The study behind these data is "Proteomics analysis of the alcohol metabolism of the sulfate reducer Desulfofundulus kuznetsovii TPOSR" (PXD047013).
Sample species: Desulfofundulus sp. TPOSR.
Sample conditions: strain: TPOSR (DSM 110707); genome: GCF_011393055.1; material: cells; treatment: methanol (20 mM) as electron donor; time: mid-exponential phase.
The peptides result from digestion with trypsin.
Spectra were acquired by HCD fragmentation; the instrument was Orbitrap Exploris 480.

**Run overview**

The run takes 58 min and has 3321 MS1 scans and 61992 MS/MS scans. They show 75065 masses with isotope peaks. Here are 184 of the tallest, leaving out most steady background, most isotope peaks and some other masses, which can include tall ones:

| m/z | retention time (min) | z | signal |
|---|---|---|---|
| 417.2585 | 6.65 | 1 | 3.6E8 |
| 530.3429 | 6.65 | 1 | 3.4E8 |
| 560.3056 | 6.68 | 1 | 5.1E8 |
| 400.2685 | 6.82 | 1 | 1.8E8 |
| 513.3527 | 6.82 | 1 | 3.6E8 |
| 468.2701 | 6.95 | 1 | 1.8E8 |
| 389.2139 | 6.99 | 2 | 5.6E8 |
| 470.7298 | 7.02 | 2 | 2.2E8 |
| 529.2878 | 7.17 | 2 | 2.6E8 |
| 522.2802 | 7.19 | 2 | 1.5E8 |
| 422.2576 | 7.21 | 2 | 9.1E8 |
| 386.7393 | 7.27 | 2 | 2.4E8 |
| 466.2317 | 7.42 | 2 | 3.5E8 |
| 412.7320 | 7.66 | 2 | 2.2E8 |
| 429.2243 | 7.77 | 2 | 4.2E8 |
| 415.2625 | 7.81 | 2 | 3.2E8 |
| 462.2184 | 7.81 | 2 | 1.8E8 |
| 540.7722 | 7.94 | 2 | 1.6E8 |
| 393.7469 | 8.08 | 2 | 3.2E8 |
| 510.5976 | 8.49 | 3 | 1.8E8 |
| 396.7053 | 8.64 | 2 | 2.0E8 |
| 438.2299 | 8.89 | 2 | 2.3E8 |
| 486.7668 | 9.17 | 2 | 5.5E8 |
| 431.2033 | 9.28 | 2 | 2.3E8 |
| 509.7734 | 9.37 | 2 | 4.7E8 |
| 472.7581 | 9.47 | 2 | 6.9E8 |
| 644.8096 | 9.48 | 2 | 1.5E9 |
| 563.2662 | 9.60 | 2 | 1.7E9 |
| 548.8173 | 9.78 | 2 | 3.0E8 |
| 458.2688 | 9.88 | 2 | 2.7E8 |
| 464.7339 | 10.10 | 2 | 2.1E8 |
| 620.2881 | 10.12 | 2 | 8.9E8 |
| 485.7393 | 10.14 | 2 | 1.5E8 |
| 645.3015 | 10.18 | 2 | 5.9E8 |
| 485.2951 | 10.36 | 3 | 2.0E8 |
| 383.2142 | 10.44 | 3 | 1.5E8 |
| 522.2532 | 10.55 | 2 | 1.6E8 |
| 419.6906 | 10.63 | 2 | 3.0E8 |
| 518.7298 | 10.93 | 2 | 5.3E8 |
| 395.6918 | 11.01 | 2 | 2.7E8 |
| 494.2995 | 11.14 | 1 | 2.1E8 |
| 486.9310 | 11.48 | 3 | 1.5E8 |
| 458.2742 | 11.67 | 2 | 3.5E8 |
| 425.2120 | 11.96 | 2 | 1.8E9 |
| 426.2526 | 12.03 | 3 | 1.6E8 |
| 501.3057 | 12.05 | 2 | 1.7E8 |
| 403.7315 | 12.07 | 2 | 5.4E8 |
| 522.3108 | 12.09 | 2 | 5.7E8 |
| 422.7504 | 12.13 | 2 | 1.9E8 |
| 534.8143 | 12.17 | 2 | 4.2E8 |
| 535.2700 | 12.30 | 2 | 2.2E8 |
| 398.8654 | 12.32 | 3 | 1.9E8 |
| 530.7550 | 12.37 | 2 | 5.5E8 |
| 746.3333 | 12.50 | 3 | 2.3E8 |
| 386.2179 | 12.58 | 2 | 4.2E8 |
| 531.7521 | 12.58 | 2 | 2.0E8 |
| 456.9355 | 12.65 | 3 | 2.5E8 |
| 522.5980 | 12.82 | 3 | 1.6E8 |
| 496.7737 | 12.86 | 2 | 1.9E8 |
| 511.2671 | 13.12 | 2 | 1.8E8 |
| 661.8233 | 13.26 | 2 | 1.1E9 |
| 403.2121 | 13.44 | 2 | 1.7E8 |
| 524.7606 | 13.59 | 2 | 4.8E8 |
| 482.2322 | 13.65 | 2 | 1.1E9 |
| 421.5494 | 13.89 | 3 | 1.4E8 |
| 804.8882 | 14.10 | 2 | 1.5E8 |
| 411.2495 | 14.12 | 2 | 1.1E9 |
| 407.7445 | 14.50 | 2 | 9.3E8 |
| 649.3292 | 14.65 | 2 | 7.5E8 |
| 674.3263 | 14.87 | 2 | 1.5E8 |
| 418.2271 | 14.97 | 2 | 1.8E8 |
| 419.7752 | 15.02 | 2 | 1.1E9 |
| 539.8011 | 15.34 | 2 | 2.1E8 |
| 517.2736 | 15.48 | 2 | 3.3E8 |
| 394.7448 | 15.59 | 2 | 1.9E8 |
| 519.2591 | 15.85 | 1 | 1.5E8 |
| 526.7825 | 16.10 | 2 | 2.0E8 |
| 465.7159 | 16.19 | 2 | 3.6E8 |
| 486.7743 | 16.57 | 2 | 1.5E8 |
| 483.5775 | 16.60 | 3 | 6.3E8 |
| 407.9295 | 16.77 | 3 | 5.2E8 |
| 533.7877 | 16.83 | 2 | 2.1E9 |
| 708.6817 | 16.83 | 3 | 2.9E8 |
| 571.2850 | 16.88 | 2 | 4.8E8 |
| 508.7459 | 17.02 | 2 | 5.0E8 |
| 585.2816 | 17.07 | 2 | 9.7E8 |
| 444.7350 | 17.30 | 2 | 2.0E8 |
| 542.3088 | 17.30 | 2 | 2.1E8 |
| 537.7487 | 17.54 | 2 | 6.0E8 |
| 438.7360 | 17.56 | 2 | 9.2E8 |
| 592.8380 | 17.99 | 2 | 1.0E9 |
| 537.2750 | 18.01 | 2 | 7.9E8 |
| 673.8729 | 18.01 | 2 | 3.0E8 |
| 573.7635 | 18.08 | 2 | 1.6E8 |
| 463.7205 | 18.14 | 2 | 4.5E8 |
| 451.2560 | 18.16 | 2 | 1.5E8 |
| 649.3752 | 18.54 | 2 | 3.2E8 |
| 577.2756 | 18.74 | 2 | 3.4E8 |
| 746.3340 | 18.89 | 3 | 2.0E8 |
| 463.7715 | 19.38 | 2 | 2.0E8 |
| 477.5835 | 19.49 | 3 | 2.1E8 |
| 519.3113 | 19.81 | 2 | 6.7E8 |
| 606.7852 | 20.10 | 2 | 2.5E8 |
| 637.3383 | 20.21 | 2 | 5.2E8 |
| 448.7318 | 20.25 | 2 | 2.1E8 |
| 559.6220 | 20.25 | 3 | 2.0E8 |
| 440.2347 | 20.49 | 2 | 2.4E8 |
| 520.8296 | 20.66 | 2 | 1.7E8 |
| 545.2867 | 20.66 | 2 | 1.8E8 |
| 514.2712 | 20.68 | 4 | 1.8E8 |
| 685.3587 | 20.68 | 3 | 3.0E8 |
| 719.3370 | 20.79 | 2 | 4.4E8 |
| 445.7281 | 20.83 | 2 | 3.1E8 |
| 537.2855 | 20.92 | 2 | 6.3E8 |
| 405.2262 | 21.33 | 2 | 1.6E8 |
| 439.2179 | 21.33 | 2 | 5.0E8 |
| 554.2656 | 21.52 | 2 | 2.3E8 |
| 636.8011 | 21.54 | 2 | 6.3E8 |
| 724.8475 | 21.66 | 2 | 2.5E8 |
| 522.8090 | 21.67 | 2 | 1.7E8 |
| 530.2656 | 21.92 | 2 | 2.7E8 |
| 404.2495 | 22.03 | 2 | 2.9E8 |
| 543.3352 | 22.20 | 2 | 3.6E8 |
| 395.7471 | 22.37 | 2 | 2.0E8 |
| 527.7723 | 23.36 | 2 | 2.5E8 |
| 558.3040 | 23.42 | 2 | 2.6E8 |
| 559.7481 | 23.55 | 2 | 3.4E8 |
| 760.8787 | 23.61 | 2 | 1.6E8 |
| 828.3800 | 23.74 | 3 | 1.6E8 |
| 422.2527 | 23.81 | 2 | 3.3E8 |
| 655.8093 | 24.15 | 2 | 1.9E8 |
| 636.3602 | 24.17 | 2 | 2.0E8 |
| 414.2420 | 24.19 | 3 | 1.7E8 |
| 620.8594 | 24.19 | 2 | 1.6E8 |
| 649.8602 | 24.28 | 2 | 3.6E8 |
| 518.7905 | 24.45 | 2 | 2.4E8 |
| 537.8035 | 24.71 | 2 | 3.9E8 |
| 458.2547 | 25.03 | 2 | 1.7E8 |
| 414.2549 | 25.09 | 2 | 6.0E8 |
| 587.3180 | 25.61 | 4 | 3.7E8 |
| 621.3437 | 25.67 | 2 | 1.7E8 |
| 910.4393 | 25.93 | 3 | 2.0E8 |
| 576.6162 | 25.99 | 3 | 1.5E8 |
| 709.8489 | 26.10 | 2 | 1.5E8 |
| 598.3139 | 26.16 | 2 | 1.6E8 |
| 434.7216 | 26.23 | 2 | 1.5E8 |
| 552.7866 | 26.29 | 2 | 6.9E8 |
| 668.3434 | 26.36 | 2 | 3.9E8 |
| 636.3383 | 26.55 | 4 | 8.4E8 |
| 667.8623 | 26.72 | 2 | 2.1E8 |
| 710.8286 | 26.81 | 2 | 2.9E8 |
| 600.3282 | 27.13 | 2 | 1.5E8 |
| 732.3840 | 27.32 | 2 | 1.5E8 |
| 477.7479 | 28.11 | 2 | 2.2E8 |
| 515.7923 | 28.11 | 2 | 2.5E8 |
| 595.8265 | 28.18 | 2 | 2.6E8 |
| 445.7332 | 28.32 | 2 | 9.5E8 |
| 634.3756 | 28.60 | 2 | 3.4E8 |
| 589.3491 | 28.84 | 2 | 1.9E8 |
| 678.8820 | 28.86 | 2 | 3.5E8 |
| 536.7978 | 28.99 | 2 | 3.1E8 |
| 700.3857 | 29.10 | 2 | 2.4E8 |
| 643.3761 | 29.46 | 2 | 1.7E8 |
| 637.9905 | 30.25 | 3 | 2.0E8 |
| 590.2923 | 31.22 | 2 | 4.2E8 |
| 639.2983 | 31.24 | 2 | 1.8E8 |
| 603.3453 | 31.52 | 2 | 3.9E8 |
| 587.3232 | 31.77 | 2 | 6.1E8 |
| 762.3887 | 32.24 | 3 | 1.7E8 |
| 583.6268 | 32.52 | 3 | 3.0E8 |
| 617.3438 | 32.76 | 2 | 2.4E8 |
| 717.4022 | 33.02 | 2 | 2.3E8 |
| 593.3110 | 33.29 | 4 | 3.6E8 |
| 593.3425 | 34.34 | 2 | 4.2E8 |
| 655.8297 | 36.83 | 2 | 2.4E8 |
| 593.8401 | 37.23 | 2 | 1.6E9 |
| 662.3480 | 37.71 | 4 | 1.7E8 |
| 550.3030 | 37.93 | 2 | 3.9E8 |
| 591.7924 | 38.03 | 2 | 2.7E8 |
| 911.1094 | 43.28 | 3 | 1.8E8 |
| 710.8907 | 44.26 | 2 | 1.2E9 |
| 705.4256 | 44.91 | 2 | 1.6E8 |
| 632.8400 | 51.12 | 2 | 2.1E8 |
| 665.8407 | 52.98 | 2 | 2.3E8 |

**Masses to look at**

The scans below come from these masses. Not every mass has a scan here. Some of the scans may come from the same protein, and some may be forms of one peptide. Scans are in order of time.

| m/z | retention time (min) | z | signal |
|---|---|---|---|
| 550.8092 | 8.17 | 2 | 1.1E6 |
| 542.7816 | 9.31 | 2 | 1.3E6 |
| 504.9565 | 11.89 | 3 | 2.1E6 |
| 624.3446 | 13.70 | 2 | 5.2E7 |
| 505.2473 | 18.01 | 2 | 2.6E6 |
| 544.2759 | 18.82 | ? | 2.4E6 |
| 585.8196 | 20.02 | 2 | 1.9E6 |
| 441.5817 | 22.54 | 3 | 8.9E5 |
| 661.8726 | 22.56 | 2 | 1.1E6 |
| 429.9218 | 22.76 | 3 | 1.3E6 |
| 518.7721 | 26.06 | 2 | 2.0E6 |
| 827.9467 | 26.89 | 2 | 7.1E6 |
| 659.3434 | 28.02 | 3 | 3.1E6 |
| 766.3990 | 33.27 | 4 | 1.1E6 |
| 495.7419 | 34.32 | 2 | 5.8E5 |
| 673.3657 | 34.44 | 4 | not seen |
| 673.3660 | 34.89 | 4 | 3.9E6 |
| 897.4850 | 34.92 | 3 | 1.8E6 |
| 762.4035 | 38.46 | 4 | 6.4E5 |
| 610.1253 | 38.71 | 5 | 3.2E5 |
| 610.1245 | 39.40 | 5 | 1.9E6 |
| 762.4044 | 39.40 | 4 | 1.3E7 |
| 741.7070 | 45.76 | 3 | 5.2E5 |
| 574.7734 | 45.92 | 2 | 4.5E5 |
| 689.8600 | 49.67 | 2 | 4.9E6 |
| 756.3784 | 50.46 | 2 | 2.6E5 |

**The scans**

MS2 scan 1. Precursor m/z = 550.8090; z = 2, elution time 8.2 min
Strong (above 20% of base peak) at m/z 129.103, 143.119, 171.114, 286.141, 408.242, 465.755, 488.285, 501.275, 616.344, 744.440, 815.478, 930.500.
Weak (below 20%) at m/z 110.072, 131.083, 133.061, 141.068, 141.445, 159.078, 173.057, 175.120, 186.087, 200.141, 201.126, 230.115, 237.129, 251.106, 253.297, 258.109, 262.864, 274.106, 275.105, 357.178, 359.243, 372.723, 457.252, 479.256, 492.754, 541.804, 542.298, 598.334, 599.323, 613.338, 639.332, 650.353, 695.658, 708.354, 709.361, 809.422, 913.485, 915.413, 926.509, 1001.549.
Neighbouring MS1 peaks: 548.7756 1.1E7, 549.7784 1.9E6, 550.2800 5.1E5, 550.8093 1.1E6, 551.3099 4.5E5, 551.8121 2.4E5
Annotation:
y9++	501.275
y5	616.344
y7++	408.242
y8	930.500
y6	744.440
y8++	465.755
b3	286.141
a2	143.119
y7	815.478
y4	488.285
b2	171.114
y1	175.120
y3	359.243
y6++	372.723
p-H2O++	541.804
p-NH3++	542.298
internal QE-CO	230.115
y9	1001.549
internal AK	200.141
y5-NH3	599.323
b4	357.178
b6	613.338
internal QE	258.109
y8-NH3	913.485
y5-H2O	598.334
ID: VADAKQEALR
Confidence in the match: near certain, 99%

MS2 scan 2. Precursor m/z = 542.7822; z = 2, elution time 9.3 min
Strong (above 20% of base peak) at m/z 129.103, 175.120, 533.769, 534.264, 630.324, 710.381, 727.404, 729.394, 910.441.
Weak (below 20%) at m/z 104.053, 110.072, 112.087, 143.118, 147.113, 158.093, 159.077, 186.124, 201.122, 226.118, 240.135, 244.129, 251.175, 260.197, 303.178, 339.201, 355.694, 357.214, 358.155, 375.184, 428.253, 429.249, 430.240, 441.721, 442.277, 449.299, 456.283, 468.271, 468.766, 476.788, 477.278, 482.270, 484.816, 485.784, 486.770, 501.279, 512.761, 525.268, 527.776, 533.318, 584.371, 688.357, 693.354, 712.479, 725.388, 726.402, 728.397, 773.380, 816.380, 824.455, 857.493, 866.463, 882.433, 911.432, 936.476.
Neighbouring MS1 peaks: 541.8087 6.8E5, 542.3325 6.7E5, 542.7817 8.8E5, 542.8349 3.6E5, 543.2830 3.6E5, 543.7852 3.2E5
Annotation:
y1	175.120
y6	710.381
p-NH3++	534.264
b8	910.441
b3	375.184
immonium H	110.072
b7	773.380
immonium R-NH3	112.087
y8-NH3	936.476
immonium M	104.053
y1-NH3	158.093
b3-NH3	358.155
y6-NH3	693.354
y6++	355.694
ID: MSRPMIGHR
Confidence in the match: very likely, 95%

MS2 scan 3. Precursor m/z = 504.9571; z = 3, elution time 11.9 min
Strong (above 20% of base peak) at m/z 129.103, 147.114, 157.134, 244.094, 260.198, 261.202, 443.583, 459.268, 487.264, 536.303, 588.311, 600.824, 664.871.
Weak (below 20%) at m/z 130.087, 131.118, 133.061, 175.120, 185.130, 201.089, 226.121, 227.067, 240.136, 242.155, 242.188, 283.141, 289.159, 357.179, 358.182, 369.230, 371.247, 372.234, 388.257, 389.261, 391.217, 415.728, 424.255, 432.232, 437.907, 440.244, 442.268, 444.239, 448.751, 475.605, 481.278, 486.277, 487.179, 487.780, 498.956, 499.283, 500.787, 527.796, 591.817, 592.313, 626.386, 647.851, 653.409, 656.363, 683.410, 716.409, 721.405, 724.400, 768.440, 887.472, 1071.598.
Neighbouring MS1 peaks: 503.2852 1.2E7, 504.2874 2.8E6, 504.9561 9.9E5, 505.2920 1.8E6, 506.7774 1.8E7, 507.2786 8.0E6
Annotation:
y12++	664.871
a2	157.134
y11++	600.824
y5	588.311
y4	459.268
y12+++	443.583
y10++	536.303
y12-NH3++	656.363
y8	887.472
y11-NH3++	592.313
p-NH3+++	499.283
y13+++	481.278
y8++	444.239
y11-H2O++	591.817
y9++	500.787
y6	716.409
b2	185.130
y1	175.120
b10++	527.796
b4	442.268
y13++	721.405
y7++	415.728
b6	626.386
b4-H2O	424.255
y2	289.159
p-H2O+++	498.956
b7	683.410
y10	1071.598
ID: ALKEALGNKEGINR
Confidence in the match: near certain, 99%

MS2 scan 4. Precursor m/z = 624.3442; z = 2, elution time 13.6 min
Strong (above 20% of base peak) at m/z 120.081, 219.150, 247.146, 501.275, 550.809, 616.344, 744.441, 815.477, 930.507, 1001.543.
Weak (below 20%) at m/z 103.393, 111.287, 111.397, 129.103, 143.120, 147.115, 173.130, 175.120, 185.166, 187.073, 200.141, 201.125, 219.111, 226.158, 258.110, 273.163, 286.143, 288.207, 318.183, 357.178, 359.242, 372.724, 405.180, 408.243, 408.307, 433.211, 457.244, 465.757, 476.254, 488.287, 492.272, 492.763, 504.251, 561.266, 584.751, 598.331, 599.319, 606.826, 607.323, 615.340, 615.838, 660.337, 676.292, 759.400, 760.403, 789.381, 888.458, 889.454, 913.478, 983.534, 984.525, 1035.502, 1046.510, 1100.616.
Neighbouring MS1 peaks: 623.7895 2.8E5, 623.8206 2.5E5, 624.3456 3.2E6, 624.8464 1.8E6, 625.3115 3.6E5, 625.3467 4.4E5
Compared with scan 1, this peptide measures about 147.07 Da heavier. The peaks in common include scan 1's y6, y6++, y7, y7++, y8, y8++, y9 and y9++. Shifted by that mass: scan 1's b2 to 318.183 (b3 here), b3 to 433.211 (b4 here), b4 to 504.251 (b5 here), b6 to 760.403 (b7 here).
Annotation:
y9	1001.543
a2	219.150
y9++	501.275
b2	247.146
immonium F	120.081
y8	930.507
y7	815.477
y5	616.344
y10++	550.809
y6	744.441
y7++	408.243
y8++	465.757
y1	175.120
y4	488.287
b4	433.211
y3	359.242
b3	318.183
p-H2O++ isotope	615.838
y9-NH3	984.525
y6++	372.724
internal AK	200.141
y10	1100.616
y9-H2O	983.534
p-H2O++	615.340
y9-H2O++	492.272
b7	760.403
b5	504.251
internal VAD	286.143
y8-NH3	913.478
b8	889.454
a5	476.254
y9-NH3++	492.763
y5-NH3	599.319
y5-H2O	598.331
internal QE	258.110
y8-NH3++	457.244
internal AD	187.073
y2	288.207
internal VADA	357.178
ID: FVADAKQEALR
Confidence in the match: near certain, 99%

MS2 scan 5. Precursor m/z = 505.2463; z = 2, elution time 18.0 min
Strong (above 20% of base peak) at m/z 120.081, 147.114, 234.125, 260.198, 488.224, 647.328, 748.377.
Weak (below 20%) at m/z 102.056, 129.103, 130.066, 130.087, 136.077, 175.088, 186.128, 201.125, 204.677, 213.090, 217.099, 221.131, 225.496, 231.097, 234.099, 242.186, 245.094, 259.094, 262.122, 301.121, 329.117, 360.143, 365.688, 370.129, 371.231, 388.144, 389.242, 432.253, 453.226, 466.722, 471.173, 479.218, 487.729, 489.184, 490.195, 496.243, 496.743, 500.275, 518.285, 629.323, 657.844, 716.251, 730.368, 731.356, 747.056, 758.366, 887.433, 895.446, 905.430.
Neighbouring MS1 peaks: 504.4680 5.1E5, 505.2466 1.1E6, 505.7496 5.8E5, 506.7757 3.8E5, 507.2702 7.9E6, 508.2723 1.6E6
Annotation:
y6	748.377
a2	234.125
immonium F	120.081
y5	647.328
y2	260.198
y1	147.114
y4	518.285
y1-H2O	129.103
b2	262.122
internal TEEE	489.184
y3	389.242
y7	895.446
y5-H2O	629.323
y1-NH3	130.087
internal EE	259.094
y3-H2O	371.231
y4-H2O	500.275
b2-NH3	245.094
internal TEE	360.143
p-H2O++ isotope	496.743
y6-H2O	730.368
p-H2O++	496.243
immonium E	102.056
y6-NH3	731.356
internal TE	231.097
y6-H2O++	365.688
y2-H2O	242.186
internal TE-H2O	213.090
ID: NFTEEELK
Confidence in the match: near certain, 99%

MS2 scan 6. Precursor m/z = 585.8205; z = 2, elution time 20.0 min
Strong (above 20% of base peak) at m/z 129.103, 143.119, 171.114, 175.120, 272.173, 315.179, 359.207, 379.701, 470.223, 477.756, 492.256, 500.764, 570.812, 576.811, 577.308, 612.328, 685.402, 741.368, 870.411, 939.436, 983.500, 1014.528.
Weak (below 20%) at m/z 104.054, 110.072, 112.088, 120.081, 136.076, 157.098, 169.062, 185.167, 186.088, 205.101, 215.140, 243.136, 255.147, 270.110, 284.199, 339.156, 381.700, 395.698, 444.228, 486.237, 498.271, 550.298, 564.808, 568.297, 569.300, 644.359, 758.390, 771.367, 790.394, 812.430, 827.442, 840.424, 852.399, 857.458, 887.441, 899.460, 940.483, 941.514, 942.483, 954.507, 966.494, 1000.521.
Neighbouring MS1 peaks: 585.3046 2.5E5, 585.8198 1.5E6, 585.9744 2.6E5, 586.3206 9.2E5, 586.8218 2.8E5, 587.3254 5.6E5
Annotation:
y7-NH3	870.411
y8-NH3	983.500
a2	143.119
b2	171.114
y5++	315.179
y6-NH3	741.368
p-NH3++	577.308
y1	175.120
y6++	379.701
y8-NH3++	492.256
p-H2O++	576.811
y3	359.207
y5-NH3	612.328
y2	272.173
y8++	500.764
b7	812.430
b8	899.460
internal IE	243.136
b3	284.199
y8	1000.521
immonium R-NH3	112.088
y7	887.441
y9++	550.298
internal IE-CO	215.140
y2-NH3	255.147
y6	758.390
ID: AVIEENRSPR
Confidence in the match: near certain, 99%

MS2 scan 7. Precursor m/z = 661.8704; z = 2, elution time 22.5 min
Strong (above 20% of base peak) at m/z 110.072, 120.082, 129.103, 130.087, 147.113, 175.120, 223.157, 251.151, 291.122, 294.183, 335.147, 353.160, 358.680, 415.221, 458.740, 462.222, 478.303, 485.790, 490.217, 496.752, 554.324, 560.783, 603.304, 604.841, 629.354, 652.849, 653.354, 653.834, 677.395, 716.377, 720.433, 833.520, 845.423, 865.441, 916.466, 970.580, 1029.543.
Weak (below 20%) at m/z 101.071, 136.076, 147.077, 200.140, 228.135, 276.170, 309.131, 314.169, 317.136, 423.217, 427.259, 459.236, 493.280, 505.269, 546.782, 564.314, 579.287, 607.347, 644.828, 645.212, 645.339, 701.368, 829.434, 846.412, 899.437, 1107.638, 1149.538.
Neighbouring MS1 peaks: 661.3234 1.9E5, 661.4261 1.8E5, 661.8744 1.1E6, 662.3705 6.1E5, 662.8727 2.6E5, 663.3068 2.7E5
Annotation:
y8	970.580
b8	916.466
y2	294.183
immonium H	110.072
immonium F	120.082
y9++	554.324
p-NH3++	653.354
y1	147.113
b8++	458.740
y1-H2O	129.103
y7	833.520
b9	1029.543
b4	490.217
b6	716.377
y6	720.433
b5	603.304
b3	353.160
y8++	485.790
internal HI-CO	223.157
p-H2O++	652.849
y1-NH3	130.087
b7	845.423
internal HI	251.151
y4	478.303
y10++	604.841
a4	462.222
b3-H2O	335.147
internal IIEA	427.259
y9	1107.638
b7++	423.217
y2-H2O	276.170
y5	607.347
internal HIIE	493.280
b8-NH3	899.437
ID: NTHHIIEAIFK
Confidence in the match: near certain, 99%

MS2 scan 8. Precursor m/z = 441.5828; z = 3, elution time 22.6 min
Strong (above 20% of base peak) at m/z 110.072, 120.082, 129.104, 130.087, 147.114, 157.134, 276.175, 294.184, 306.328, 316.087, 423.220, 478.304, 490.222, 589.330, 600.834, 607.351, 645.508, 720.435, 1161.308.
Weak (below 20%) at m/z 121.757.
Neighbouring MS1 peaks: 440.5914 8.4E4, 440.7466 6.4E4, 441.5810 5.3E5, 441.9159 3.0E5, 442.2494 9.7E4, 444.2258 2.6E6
Same neutral mass as scan 7, at another charge and at about the same time. The peaks in common include that scan's b4, b7++, y1, y2, y4, y5 and y6.
Annotation:
immonium F	120.082
y1-H2O	129.104
b4	490.222
y2	294.184
y1	147.114
y5	607.351
y1-NH3	130.087
y6	720.435
immonium H	110.072
y4	478.304
b7++	423.220
y2-H2O	276.175
ID: NTHHIIEAIFK
Confidence in the match: near certain, 99%

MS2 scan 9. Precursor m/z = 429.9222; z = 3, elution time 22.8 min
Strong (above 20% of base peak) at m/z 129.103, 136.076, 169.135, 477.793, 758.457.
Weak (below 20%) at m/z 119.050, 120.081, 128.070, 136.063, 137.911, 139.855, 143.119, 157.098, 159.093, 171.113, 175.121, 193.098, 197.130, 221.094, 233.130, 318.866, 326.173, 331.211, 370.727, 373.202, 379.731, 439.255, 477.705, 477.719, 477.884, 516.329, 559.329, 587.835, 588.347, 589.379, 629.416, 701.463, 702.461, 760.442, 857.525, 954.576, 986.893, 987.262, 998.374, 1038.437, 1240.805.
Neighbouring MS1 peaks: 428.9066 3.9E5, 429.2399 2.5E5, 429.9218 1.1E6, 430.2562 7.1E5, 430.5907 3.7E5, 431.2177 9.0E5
Annotation:
y9++	477.793
immonium Y	136.076
y7	758.457
internal PV-CO	169.135
internal GV-CO	129.103
y5	516.329
y9	954.576
y6	629.416
y8	857.525
internal PV	197.130
internal GY-CO	193.098
internal PVE	326.173
y10++	559.329
y7++	379.731
b2	171.113
y11++	587.835
y9+++	318.866
a2	143.119
y3	331.211
internal PVEL	439.255
internal GV	157.098
y7-H2O++	370.727
y1	175.121
internal GY	221.094
ID: LGYPVELGKGVR
Confidence in the match: near certain, 99%

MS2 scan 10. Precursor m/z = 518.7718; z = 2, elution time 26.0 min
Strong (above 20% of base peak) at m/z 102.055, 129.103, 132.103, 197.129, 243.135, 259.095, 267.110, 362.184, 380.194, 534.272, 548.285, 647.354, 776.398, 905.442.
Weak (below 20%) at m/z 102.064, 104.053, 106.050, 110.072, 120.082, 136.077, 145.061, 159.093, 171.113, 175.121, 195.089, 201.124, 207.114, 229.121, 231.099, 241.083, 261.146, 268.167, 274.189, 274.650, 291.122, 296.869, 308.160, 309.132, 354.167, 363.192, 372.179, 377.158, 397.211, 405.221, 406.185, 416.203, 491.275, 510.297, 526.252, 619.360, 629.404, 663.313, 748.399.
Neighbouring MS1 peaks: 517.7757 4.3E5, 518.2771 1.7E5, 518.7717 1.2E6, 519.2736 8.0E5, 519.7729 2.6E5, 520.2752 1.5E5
Annotation:
immonium E	102.055
b3	380.194
b6	647.354
y2-H2O	243.135
b5	548.285
y1	132.103
b7	776.398
b2	267.110
b3-H2O	362.184
internal EE	259.095
b8	905.442
internal EE-H2O	241.083
a6	619.360
immonium H	110.072
internal VE	229.121
internal PAVE	397.211
y2	261.146
internal VE-CO	201.124
internal PAV	268.167
internal PAVEE	526.252
internal EE-CO	231.099
internal AV	171.113
y3-H2O	372.179
a7	748.399
b5++	274.650
ID: HEIPAVEEL
Confidence in the match: near certain, 99%

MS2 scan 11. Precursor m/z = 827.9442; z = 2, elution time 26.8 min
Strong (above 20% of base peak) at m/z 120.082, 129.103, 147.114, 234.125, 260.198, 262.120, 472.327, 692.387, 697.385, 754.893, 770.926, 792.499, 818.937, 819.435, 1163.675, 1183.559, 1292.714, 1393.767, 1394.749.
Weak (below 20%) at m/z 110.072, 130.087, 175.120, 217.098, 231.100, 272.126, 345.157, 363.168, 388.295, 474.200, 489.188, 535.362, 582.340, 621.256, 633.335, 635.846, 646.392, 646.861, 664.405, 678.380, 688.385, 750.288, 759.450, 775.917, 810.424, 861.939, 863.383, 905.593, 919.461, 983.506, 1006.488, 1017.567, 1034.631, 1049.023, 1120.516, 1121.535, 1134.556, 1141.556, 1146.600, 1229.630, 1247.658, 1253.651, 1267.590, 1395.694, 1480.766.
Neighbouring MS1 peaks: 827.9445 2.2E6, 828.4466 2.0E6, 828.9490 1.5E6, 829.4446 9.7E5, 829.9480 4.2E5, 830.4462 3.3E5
Against scan 5, the neutral mass is about 645.40 Da heavier. The peaks in common include scan 5's b2, y1 and y2. Moved by the same mass: that scan's y3 to 1034.631 (y8 here), y4 to 1163.675 (y9 here), y5 to 1292.714 (y10 here), y6 to 1393.767 (y11 here).
Annotation:
a2	234.125
y1-H2O	129.103
p-NH3++	819.435
y11	1393.767
y11++	697.385
b2	262.120
y10	1292.714
p-H2O++	818.937
y2	260.198
y9	1163.675
immonium F	120.082
y6	792.499
y1	147.114
y12++	770.926
b12++	754.893
y4	535.362
y7	905.593
y8	1034.631
b10	1267.590
b9	1120.516
y5	664.405
y5-H2O	646.392
b3-H2O	345.157
b3	363.168
y3	388.295
y11-H2O++	688.385
b11	1395.694
b4-H2O	474.200
y9++	582.340
y1-NH3	130.087
b5	621.256
b7	863.383
y10++	646.861
internal TEEE	489.188
internal TE	231.100
ID: NFTEEELKEFKIK
Confidence in the match: near certain, 99%

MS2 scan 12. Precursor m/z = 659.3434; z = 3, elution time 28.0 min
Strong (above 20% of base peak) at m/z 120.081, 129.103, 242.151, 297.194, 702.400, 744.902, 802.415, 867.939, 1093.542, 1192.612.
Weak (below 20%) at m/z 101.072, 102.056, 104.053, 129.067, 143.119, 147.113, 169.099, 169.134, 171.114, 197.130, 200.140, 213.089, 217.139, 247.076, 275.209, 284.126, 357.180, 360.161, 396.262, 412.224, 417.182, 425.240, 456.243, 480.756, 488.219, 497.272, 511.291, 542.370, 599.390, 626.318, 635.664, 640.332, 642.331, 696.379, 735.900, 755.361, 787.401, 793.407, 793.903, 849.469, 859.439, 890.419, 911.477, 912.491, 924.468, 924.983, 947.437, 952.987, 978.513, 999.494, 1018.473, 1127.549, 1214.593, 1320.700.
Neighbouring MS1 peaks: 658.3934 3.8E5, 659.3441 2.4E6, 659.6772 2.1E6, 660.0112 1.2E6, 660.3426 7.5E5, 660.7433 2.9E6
Annotation: none made
ID: not identified

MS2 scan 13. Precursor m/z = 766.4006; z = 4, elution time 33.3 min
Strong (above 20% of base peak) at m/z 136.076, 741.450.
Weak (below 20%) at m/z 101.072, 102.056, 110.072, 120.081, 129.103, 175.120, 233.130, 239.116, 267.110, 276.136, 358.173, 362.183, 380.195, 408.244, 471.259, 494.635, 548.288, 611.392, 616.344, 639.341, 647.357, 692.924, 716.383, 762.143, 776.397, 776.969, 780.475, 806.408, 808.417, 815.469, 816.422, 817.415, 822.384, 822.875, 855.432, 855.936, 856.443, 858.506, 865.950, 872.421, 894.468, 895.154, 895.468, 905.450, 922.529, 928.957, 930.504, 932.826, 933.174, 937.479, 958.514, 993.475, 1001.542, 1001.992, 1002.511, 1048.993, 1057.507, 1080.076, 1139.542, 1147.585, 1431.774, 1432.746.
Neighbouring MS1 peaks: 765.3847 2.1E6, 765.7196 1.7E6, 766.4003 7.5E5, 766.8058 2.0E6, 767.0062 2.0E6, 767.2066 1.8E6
Relative to scan 4, the neutral mass is about 1814.90 Da heavier. The peaks in common include scan 4's y1, y5, y7, y7++, y8 and y9.
Annotation:
b3	380.195
b2	267.110
y16++	894.468
immonium H	110.072
y9	1001.542
immonium Q	101.072
y17++	958.514
b15-H2O++ isotope	856.443
y13++	716.383
y5	616.344
b6	647.357
immonium F	120.081
b15-H2O++	855.936
y8	930.504
b8	905.450
y7++	408.244
b3-H2O	362.183
b10	1147.585
y14-H2O++	808.417
y15++	865.950
p-NH3++++	762.143
y17+++	639.341
y1	175.120
y4-NH3	471.259
b14++	816.422
a2	239.116
b5	548.288
y13	1431.774
y25+++	932.826
b7	776.397
immonium E	102.056
y7	815.469
y14++	817.415
ID: HEIPAVEELEKGPW[Oxidation]PSFVADAKQEALR
Confidence in the match: very likely, 85%

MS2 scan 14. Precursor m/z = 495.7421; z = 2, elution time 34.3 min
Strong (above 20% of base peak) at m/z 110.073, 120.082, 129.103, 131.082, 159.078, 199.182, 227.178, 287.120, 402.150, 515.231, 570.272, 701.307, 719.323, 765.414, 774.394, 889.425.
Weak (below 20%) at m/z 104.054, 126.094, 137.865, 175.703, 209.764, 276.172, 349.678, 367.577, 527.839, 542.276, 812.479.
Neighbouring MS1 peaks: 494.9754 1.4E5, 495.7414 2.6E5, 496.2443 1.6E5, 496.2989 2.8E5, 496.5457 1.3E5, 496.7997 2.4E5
Annotation:
y6	719.323
y2	287.120
immonium F	120.082
y3	402.150
y6-H2O	701.307
b2	159.078
y8	889.425
y4	515.231
immonium H	110.073
a2	131.082
immonium M	104.054
ID: TGIGFLDHM
Confidence in the match: near certain, 99%

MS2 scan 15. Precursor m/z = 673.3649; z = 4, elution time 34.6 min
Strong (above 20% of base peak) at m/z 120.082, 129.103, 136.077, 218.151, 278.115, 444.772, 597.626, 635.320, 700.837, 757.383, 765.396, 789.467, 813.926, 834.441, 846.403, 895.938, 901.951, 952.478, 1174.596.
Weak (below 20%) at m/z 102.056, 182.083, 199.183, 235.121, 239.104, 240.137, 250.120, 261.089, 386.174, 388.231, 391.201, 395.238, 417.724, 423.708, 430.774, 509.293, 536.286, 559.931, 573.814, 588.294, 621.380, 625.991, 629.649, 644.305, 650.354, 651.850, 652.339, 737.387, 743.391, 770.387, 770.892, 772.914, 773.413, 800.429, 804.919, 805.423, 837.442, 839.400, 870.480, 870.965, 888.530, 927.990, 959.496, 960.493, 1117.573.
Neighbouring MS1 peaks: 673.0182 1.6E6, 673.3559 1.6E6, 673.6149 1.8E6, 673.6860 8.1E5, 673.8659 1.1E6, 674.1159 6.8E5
Annotation:
y8	834.441
immonium F	120.082
y1-H2O	129.103
b7	789.467
y16++	901.951
y2	218.151
b8++	444.772
y11	1174.596
b5	621.380
y7	737.387
y15++	837.442
y14++ isotope	773.413
y8++	417.724
b9++	509.293
b7++	395.238
y6	650.354
y10	1117.573
y14++	772.914
b8	888.530
y12++	651.850
immonium E	102.056
b10++	573.814
ID: IKHEIPAVEELEKGPWPSFVADAK
Confidence in the match: near certain, 99%

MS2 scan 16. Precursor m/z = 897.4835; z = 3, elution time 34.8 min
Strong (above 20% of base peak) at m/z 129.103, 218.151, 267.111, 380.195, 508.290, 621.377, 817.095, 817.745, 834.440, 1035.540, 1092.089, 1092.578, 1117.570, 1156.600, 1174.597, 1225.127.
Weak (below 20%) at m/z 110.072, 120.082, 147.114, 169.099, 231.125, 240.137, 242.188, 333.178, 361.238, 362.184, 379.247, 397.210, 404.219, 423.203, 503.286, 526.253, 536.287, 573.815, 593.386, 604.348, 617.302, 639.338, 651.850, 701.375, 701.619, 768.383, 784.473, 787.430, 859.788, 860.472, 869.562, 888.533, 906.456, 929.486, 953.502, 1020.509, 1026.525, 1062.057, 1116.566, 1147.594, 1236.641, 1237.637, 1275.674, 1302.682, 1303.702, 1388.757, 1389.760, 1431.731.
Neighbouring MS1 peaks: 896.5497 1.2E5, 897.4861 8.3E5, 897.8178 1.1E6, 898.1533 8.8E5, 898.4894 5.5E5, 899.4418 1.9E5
The same neutral mass as scan 15, in a different charge state and at about the same time. Shared peaks include scan 15's b5, b8, b10++, y2, y8, y10, y11 and y12++.
Annotation:
y19++	1035.540
y22+++	817.095
y1-H2O	129.103
y11	1174.597
b5	621.377
y8	834.440
y10	1117.570
y2	218.151
y21++	1156.600
internal HEI	380.195
y20++	1092.089
y22++	1225.127
internal HE	267.111
b4	508.290
b2	242.188
y12++	651.850
y21-H2O++	1147.594
immonium H	110.072
y23+++	859.788
b12 isotope	1389.760
y12	1302.682
b3-H2O	361.238
y1	147.114
y4	404.219
b10++	573.815
b12	1388.757
internal HEI-H2O	362.184
b3	379.247
internal PAVEEL	639.338
b14++	787.430
immonium F	120.082
y13	1431.731
b8	888.533
y19-H2O++	1026.525
y9	1020.509
y5	503.286
y3	333.178
b5-NH3	604.348
internal PA	169.099
internal PAVE	397.210
internal PAVEE	526.253
ID: IKHEIPAVEELEKGPWPSFVADAK
Confidence in the match: near certain, 99%

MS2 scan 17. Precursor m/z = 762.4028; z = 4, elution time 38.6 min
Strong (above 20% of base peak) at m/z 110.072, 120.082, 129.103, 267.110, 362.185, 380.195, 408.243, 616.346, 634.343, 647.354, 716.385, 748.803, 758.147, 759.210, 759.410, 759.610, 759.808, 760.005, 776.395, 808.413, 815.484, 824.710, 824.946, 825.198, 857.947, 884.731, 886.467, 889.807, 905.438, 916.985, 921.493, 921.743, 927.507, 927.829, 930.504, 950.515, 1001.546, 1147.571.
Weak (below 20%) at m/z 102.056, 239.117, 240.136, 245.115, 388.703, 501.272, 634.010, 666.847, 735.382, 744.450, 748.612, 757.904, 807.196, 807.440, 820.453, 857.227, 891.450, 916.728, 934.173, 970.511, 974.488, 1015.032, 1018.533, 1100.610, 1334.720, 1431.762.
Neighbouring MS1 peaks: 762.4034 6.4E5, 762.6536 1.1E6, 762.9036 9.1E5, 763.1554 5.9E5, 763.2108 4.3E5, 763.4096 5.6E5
Against scan 13, the neutral mass is about 15.99 Da lighter. Recurring here: that scan's b10, y5, y7, y7++, y8, y9, y13 and y13++. Shifted by that mass, divided by the ion's charge: that scan's b14++ to 808.413, y15++ to 857.947, y16++ to 886.467, y17++ to 950.515, y17+++ to 634.010.
Annotation:
y24+++	889.807
b2	267.110
y16++	886.467
y13++	716.385
b3	380.195
immonium H	110.072
y9	1001.546
b10	1147.571
b8	905.438
immonium F	120.082
y5	616.346
y15++	857.947
b3-H2O	362.185
y8	930.504
y17++	950.515
b6	647.354
y7++	408.243
y17+++ isotope	634.343
y7	815.484
y25+++	927.507
b14++	808.413
b7	776.395
p-NH3++++	758.147
y6	744.450
y13	1431.762
b16-H2O++	891.450
b9	1018.533
y10	1100.610
y26+++	970.511
immonium E	102.056
y17+++	634.010
p-H2O++++	757.904
b12++	666.847
y18++	1015.032
y9++	501.272
y12	1334.720
a2	239.117
b7++	388.703
ID: HEIPAVEELEKGPWPSFVADAKQEALR
Confidence in the match: near certain, 99%

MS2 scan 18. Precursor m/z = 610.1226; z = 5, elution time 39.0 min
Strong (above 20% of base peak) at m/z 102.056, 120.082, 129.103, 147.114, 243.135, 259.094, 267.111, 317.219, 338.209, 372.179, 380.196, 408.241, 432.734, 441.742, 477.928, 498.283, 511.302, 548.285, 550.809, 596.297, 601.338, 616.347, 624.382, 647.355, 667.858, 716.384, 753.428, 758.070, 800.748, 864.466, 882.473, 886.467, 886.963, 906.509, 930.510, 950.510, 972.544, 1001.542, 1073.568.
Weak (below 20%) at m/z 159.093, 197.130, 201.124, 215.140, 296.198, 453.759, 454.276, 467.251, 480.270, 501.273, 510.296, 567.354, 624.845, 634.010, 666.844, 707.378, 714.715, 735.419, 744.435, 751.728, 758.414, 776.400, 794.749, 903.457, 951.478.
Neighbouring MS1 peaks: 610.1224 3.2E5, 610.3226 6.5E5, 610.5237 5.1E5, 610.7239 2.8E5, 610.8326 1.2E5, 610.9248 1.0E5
The same neutral mass as scan 17, at another charge and at about the same time. Shared peaks include that scan's y7++, y8, y9, y9++, y13++, y16++, y17++ and y17+++.
Annotation:
b5	548.285
y13++	716.384
b6	647.355
b3	380.196
y12++	667.858
immonium E	102.056
y9	1001.542
y5	616.347
b2	267.111
immonium F	120.082
y16++ isotope	886.963
y21+++	800.748
y7++	408.241
internal EEL	372.179
y13+++	477.928
y17++	950.510
y10++	550.809
y16++	886.467
y8	930.510
y19+++	714.715
y9++	501.273
immonium W	159.093
y17+++	634.010
b7	776.400
y6	744.435
b12++	666.844
y13-H2O++	707.378
ID: HEIPAVEELEKGPWPSFVADAKQEALR
Confidence in the match: near certain, 99%

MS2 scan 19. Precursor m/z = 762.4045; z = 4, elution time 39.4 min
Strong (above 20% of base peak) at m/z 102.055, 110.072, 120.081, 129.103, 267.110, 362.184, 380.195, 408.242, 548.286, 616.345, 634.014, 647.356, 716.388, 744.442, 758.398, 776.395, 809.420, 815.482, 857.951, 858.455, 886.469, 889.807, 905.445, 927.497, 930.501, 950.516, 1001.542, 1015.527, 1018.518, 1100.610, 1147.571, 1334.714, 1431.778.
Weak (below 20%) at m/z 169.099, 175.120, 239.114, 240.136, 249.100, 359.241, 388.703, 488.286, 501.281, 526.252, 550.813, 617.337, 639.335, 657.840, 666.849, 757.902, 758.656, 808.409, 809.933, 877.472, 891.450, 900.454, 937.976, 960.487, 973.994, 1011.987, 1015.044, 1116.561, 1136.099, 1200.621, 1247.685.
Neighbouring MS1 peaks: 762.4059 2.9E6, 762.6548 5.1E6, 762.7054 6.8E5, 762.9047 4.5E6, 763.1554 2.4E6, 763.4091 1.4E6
The same precursor as scan 17. The peaks in common include scan 17's y13++, y15++, y16++, y17++, y17+++, y18++, y24+++ and y25+++.
Annotation:
y13++	716.388
b2	267.110
b3	380.195
y16++	886.469
y24+++	889.807
y9	1001.542
immonium H	110.072
b3-H2O	362.184
y25+++	927.497
b8	905.445
y17++	950.516
y8	930.501
y5	616.345
b10	1147.571
b6	647.356
y15++ isotope	858.455
immonium F	120.081
y7++	408.242
y15++	857.951
y7	815.482
y6	744.442
b7	776.395
immonium E	102.055
y13	1431.778
b7-H2O	758.398
y14++	809.420
y12	1334.714
b5	548.286
y10	1100.610
y17+++	634.014
b9	1018.518
b12++	666.849
y18++	1015.044
b17++	973.994
b16-H2O++	891.450
b16++	900.454
a2	239.114
b14++	808.409
y9++	501.281
y1	175.120
y4	488.286
y11	1247.685
y21++	1200.621
internal PAVEE	526.252
y10++	550.813
b12-H2O++	657.840
y20++	1136.099
p-H2O++++	757.902
internal PA	169.099
internal PAVEEL	639.335
y16-H2O++	877.472
b20++	1116.561
b7++	388.703
b2-H2O	249.100
y3	359.241
ID: HEIPAVEELEKGPWPSFVADAKQEALR
Confidence in the match: near certain, 99%

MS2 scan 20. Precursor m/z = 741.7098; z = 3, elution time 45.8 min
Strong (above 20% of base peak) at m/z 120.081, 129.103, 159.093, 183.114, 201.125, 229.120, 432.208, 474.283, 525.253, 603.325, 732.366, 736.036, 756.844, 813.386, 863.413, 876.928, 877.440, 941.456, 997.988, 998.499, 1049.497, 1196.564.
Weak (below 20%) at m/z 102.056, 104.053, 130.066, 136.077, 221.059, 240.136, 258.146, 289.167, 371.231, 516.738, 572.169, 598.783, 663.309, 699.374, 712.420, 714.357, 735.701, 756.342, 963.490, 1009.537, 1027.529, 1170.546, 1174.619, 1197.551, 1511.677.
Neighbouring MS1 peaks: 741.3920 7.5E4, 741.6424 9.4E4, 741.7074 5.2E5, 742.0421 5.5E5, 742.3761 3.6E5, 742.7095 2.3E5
Annotation:
immonium W	159.093
y6	732.366
y7	863.413
a2	201.125
y5	603.325
y8	1049.497
immonium F	120.081
b2	229.120
p-NH3+++	736.036
y4	474.283
y14++	941.456
y7++	432.208
y9	1196.564
y15++	997.988
y13++	876.928
y8++	525.253
y11	1511.677
internal EK-H2O	240.136
y9++	598.783
b8	1027.529
b8-H2O	1009.537
p-H2O+++	735.701
internal IEK	371.231
b9	1174.619
immonium M	104.053
b6	712.420
y11++	756.342
y2	289.167
a1	102.056
y6-H2O	714.357
internal EK	258.146
y8-NH3++	516.738
y10++	663.309
ID: EVIEKIWEFWMEEGKNR
Confidence in the match: near certain, 99%

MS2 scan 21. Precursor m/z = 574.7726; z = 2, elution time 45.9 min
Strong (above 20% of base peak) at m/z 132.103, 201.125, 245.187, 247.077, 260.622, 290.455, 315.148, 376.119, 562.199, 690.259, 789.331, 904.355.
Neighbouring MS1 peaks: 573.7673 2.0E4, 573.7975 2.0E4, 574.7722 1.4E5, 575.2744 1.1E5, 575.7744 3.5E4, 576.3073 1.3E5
Annotation:
y1	132.103
b3	376.119
b4	562.199
b5	690.259
b6	789.331
b2	247.077
internal WQ	315.148
y2	245.187
b7	904.355
ID: MDEWQVDIL
Confidence in the match: near certain, 99%

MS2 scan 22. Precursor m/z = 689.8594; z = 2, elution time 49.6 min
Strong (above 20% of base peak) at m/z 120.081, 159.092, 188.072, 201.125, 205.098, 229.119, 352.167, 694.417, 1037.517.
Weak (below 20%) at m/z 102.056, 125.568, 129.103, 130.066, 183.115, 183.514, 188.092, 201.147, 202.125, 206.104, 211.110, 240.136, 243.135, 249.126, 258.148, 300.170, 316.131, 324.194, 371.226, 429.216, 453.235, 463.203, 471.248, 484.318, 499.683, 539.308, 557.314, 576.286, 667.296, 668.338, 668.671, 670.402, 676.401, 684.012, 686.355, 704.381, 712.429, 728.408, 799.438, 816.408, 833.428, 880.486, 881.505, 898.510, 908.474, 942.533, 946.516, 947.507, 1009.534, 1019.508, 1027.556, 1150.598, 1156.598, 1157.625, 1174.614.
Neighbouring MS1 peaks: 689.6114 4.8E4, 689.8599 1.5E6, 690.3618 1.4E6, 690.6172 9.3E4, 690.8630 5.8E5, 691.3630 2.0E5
Against scan 20, the neutral mass is about 844.40 Da lighter. The peaks in common include that scan's b2, b6 and b9. Moved by the same mass: scan 20's y8 to 205.098 (y1 here), y9 to 352.167 (y2 here).
Annotation:
a2	201.125
y1	205.098
immonium F	120.081
y2	352.167
b2	229.119
immonium W	159.092
b6-H2O	694.417
y7	1037.517
y8	1150.598
b6	712.429
internal IWE	429.216
y3-H2O	463.203
a1	102.056
y6	908.474
b8	1027.556
b2-H2O	211.110
internal EKIW	557.314
b9	1174.614
internal WE	316.131
b9-H2O	1156.598
b8-H2O	1009.534
b3-H2O	324.194
internal IWEF	576.286
internal IEKI	484.318
internal EK	258.148
b4	471.248
internal EK-H2O	240.136
y4	667.296
internal IE	243.135
b7	898.510
y7-H2O	1019.508
y1 isotope	206.104
b4-H2O	453.235
internal IW	300.170
ID: EVIEKIWEFW
Confidence in the match: near certain, 99%

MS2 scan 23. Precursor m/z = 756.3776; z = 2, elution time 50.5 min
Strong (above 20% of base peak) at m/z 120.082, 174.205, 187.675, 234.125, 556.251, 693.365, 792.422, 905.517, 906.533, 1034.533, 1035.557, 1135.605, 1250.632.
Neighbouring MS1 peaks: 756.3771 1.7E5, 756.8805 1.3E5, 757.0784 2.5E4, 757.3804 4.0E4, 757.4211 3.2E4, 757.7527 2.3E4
Annotation:
a2	234.125
y10	1250.632
y7	905.517
y6	792.422
y5	693.365
y9	1135.605
immonium F	120.082
y8	1034.533
ID: NFDTELVEEFLR
Confidence in the match: near certain, 99%

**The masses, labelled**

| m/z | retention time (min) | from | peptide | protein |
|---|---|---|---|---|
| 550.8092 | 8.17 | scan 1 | VADAKQEALR | Dissimilatory sulfite reductase alpha subunit (A0A1M6D9M2) |
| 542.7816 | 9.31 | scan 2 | MSRPMIGHR | Aspartate aminotransferase (A0A1M6LFM0) |
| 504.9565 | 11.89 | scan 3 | ALKEALGNKEGINR | hisB |
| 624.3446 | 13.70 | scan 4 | FVADAKQEALR | Dissimilatory sulfite reductase alpha subunit (A0A1M6D9M2) |
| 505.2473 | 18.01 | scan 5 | NFTEEELK | Dissimilatory sulfite reductase alpha subunit (A0A1M6D9M2) |
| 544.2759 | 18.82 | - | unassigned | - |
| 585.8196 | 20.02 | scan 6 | AVIEENRSPR | Aspartate aminotransferase (A0A1M6LFM0) |
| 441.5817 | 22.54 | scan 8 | NTHHIIEAIFK | hisB |
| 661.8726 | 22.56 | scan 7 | NTHHIIEAIFK | hisB |
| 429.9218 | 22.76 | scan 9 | LGYPVELGKGVR | Aspartate aminotransferase (A0A1M6LFM0) |
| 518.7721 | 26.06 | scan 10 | HEIPAVEEL | Dissimilatory sulfite reductase alpha subunit (A0A1M6D9M2) |
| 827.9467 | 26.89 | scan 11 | NFTEEELKEFKIK | Dissimilatory sulfite reductase alpha subunit (A0A1M6D9M2) |
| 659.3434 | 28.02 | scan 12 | unassigned | - |
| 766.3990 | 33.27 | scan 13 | HEIPAVEELEKGPW[Oxidation]PSFVADAKQEALR | Dissimilatory sulfite reductase alpha subunit (A0A1M6D9M2) |
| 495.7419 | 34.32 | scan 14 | TGIGFLDHM | hisB |
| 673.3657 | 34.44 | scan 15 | IKHEIPAVEELEKGPWPSFVADAK | Dissimilatory sulfite reductase alpha subunit (A0A1M6D9M2) |
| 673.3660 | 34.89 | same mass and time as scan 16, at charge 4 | IKHEIPAVEELEKGPWPSFVADAK | Dissimilatory sulfite reductase alpha subunit (A0A1M6D9M2) |
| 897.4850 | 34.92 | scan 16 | IKHEIPAVEELEKGPWPSFVADAK | Dissimilatory sulfite reductase alpha subunit (A0A1M6D9M2) |
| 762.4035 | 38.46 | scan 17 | HEIPAVEELEKGPWPSFVADAKQEALR | Dissimilatory sulfite reductase alpha subunit (A0A1M6D9M2) |
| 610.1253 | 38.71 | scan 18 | HEIPAVEELEKGPWPSFVADAKQEALR | Dissimilatory sulfite reductase alpha subunit (A0A1M6D9M2) |
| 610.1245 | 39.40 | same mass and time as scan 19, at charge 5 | HEIPAVEELEKGPWPSFVADAKQEALR | Dissimilatory sulfite reductase alpha subunit (A0A1M6D9M2) |
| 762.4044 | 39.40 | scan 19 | HEIPAVEELEKGPWPSFVADAKQEALR | Dissimilatory sulfite reductase alpha subunit (A0A1M6D9M2) |
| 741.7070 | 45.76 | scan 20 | EVIEKIWEFWMEEGKNR | a variant or close relative of Dissimilatory sulfite reductase alpha subunit (A0A1M6D9M2) |
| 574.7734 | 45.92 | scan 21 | MDEWQVDIL | Aspartate aminotransferase (A0A1M6LFM0) |
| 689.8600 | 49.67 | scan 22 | EVIEKIWEFW | a variant or close relative of Dissimilatory sulfite reductase alpha subunit (A0A1M6D9M2) |
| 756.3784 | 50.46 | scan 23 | NFDTELVEEFLR | hisB |

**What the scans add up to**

- Scans 1, 4, 5, 10, 11, 13, 15, 16, 17, 18, 19, 20 and 22: 9 peptides of Dissimilatory sulfite reductase alpha subunit (SAMN02745219_00872, A0A1M6D9M2, Desulfofundulus thermosubterraneus) or of its close relatives.
- Scans 2, 6, 9 and 21: 4 peptides of Aspartate aminotransferase (SAMN02745219_03141, A0A1M6LFM0, Desulfofundulus thermosubterraneus). These scans cover residues 23-31, 177-185, 210-219 and 361-372 of its 383 residues.
- Scans 3, 7, 8, 14 and 23: 4 peptides of Imidazoleglycerol-phosphate dehydratase (hisB, A0A1M6IUN1, Desulfofundulus thermosubterraneus). These scans cover residues 37-45, 83-96, 134-145 and 164-174 of its 200 residues.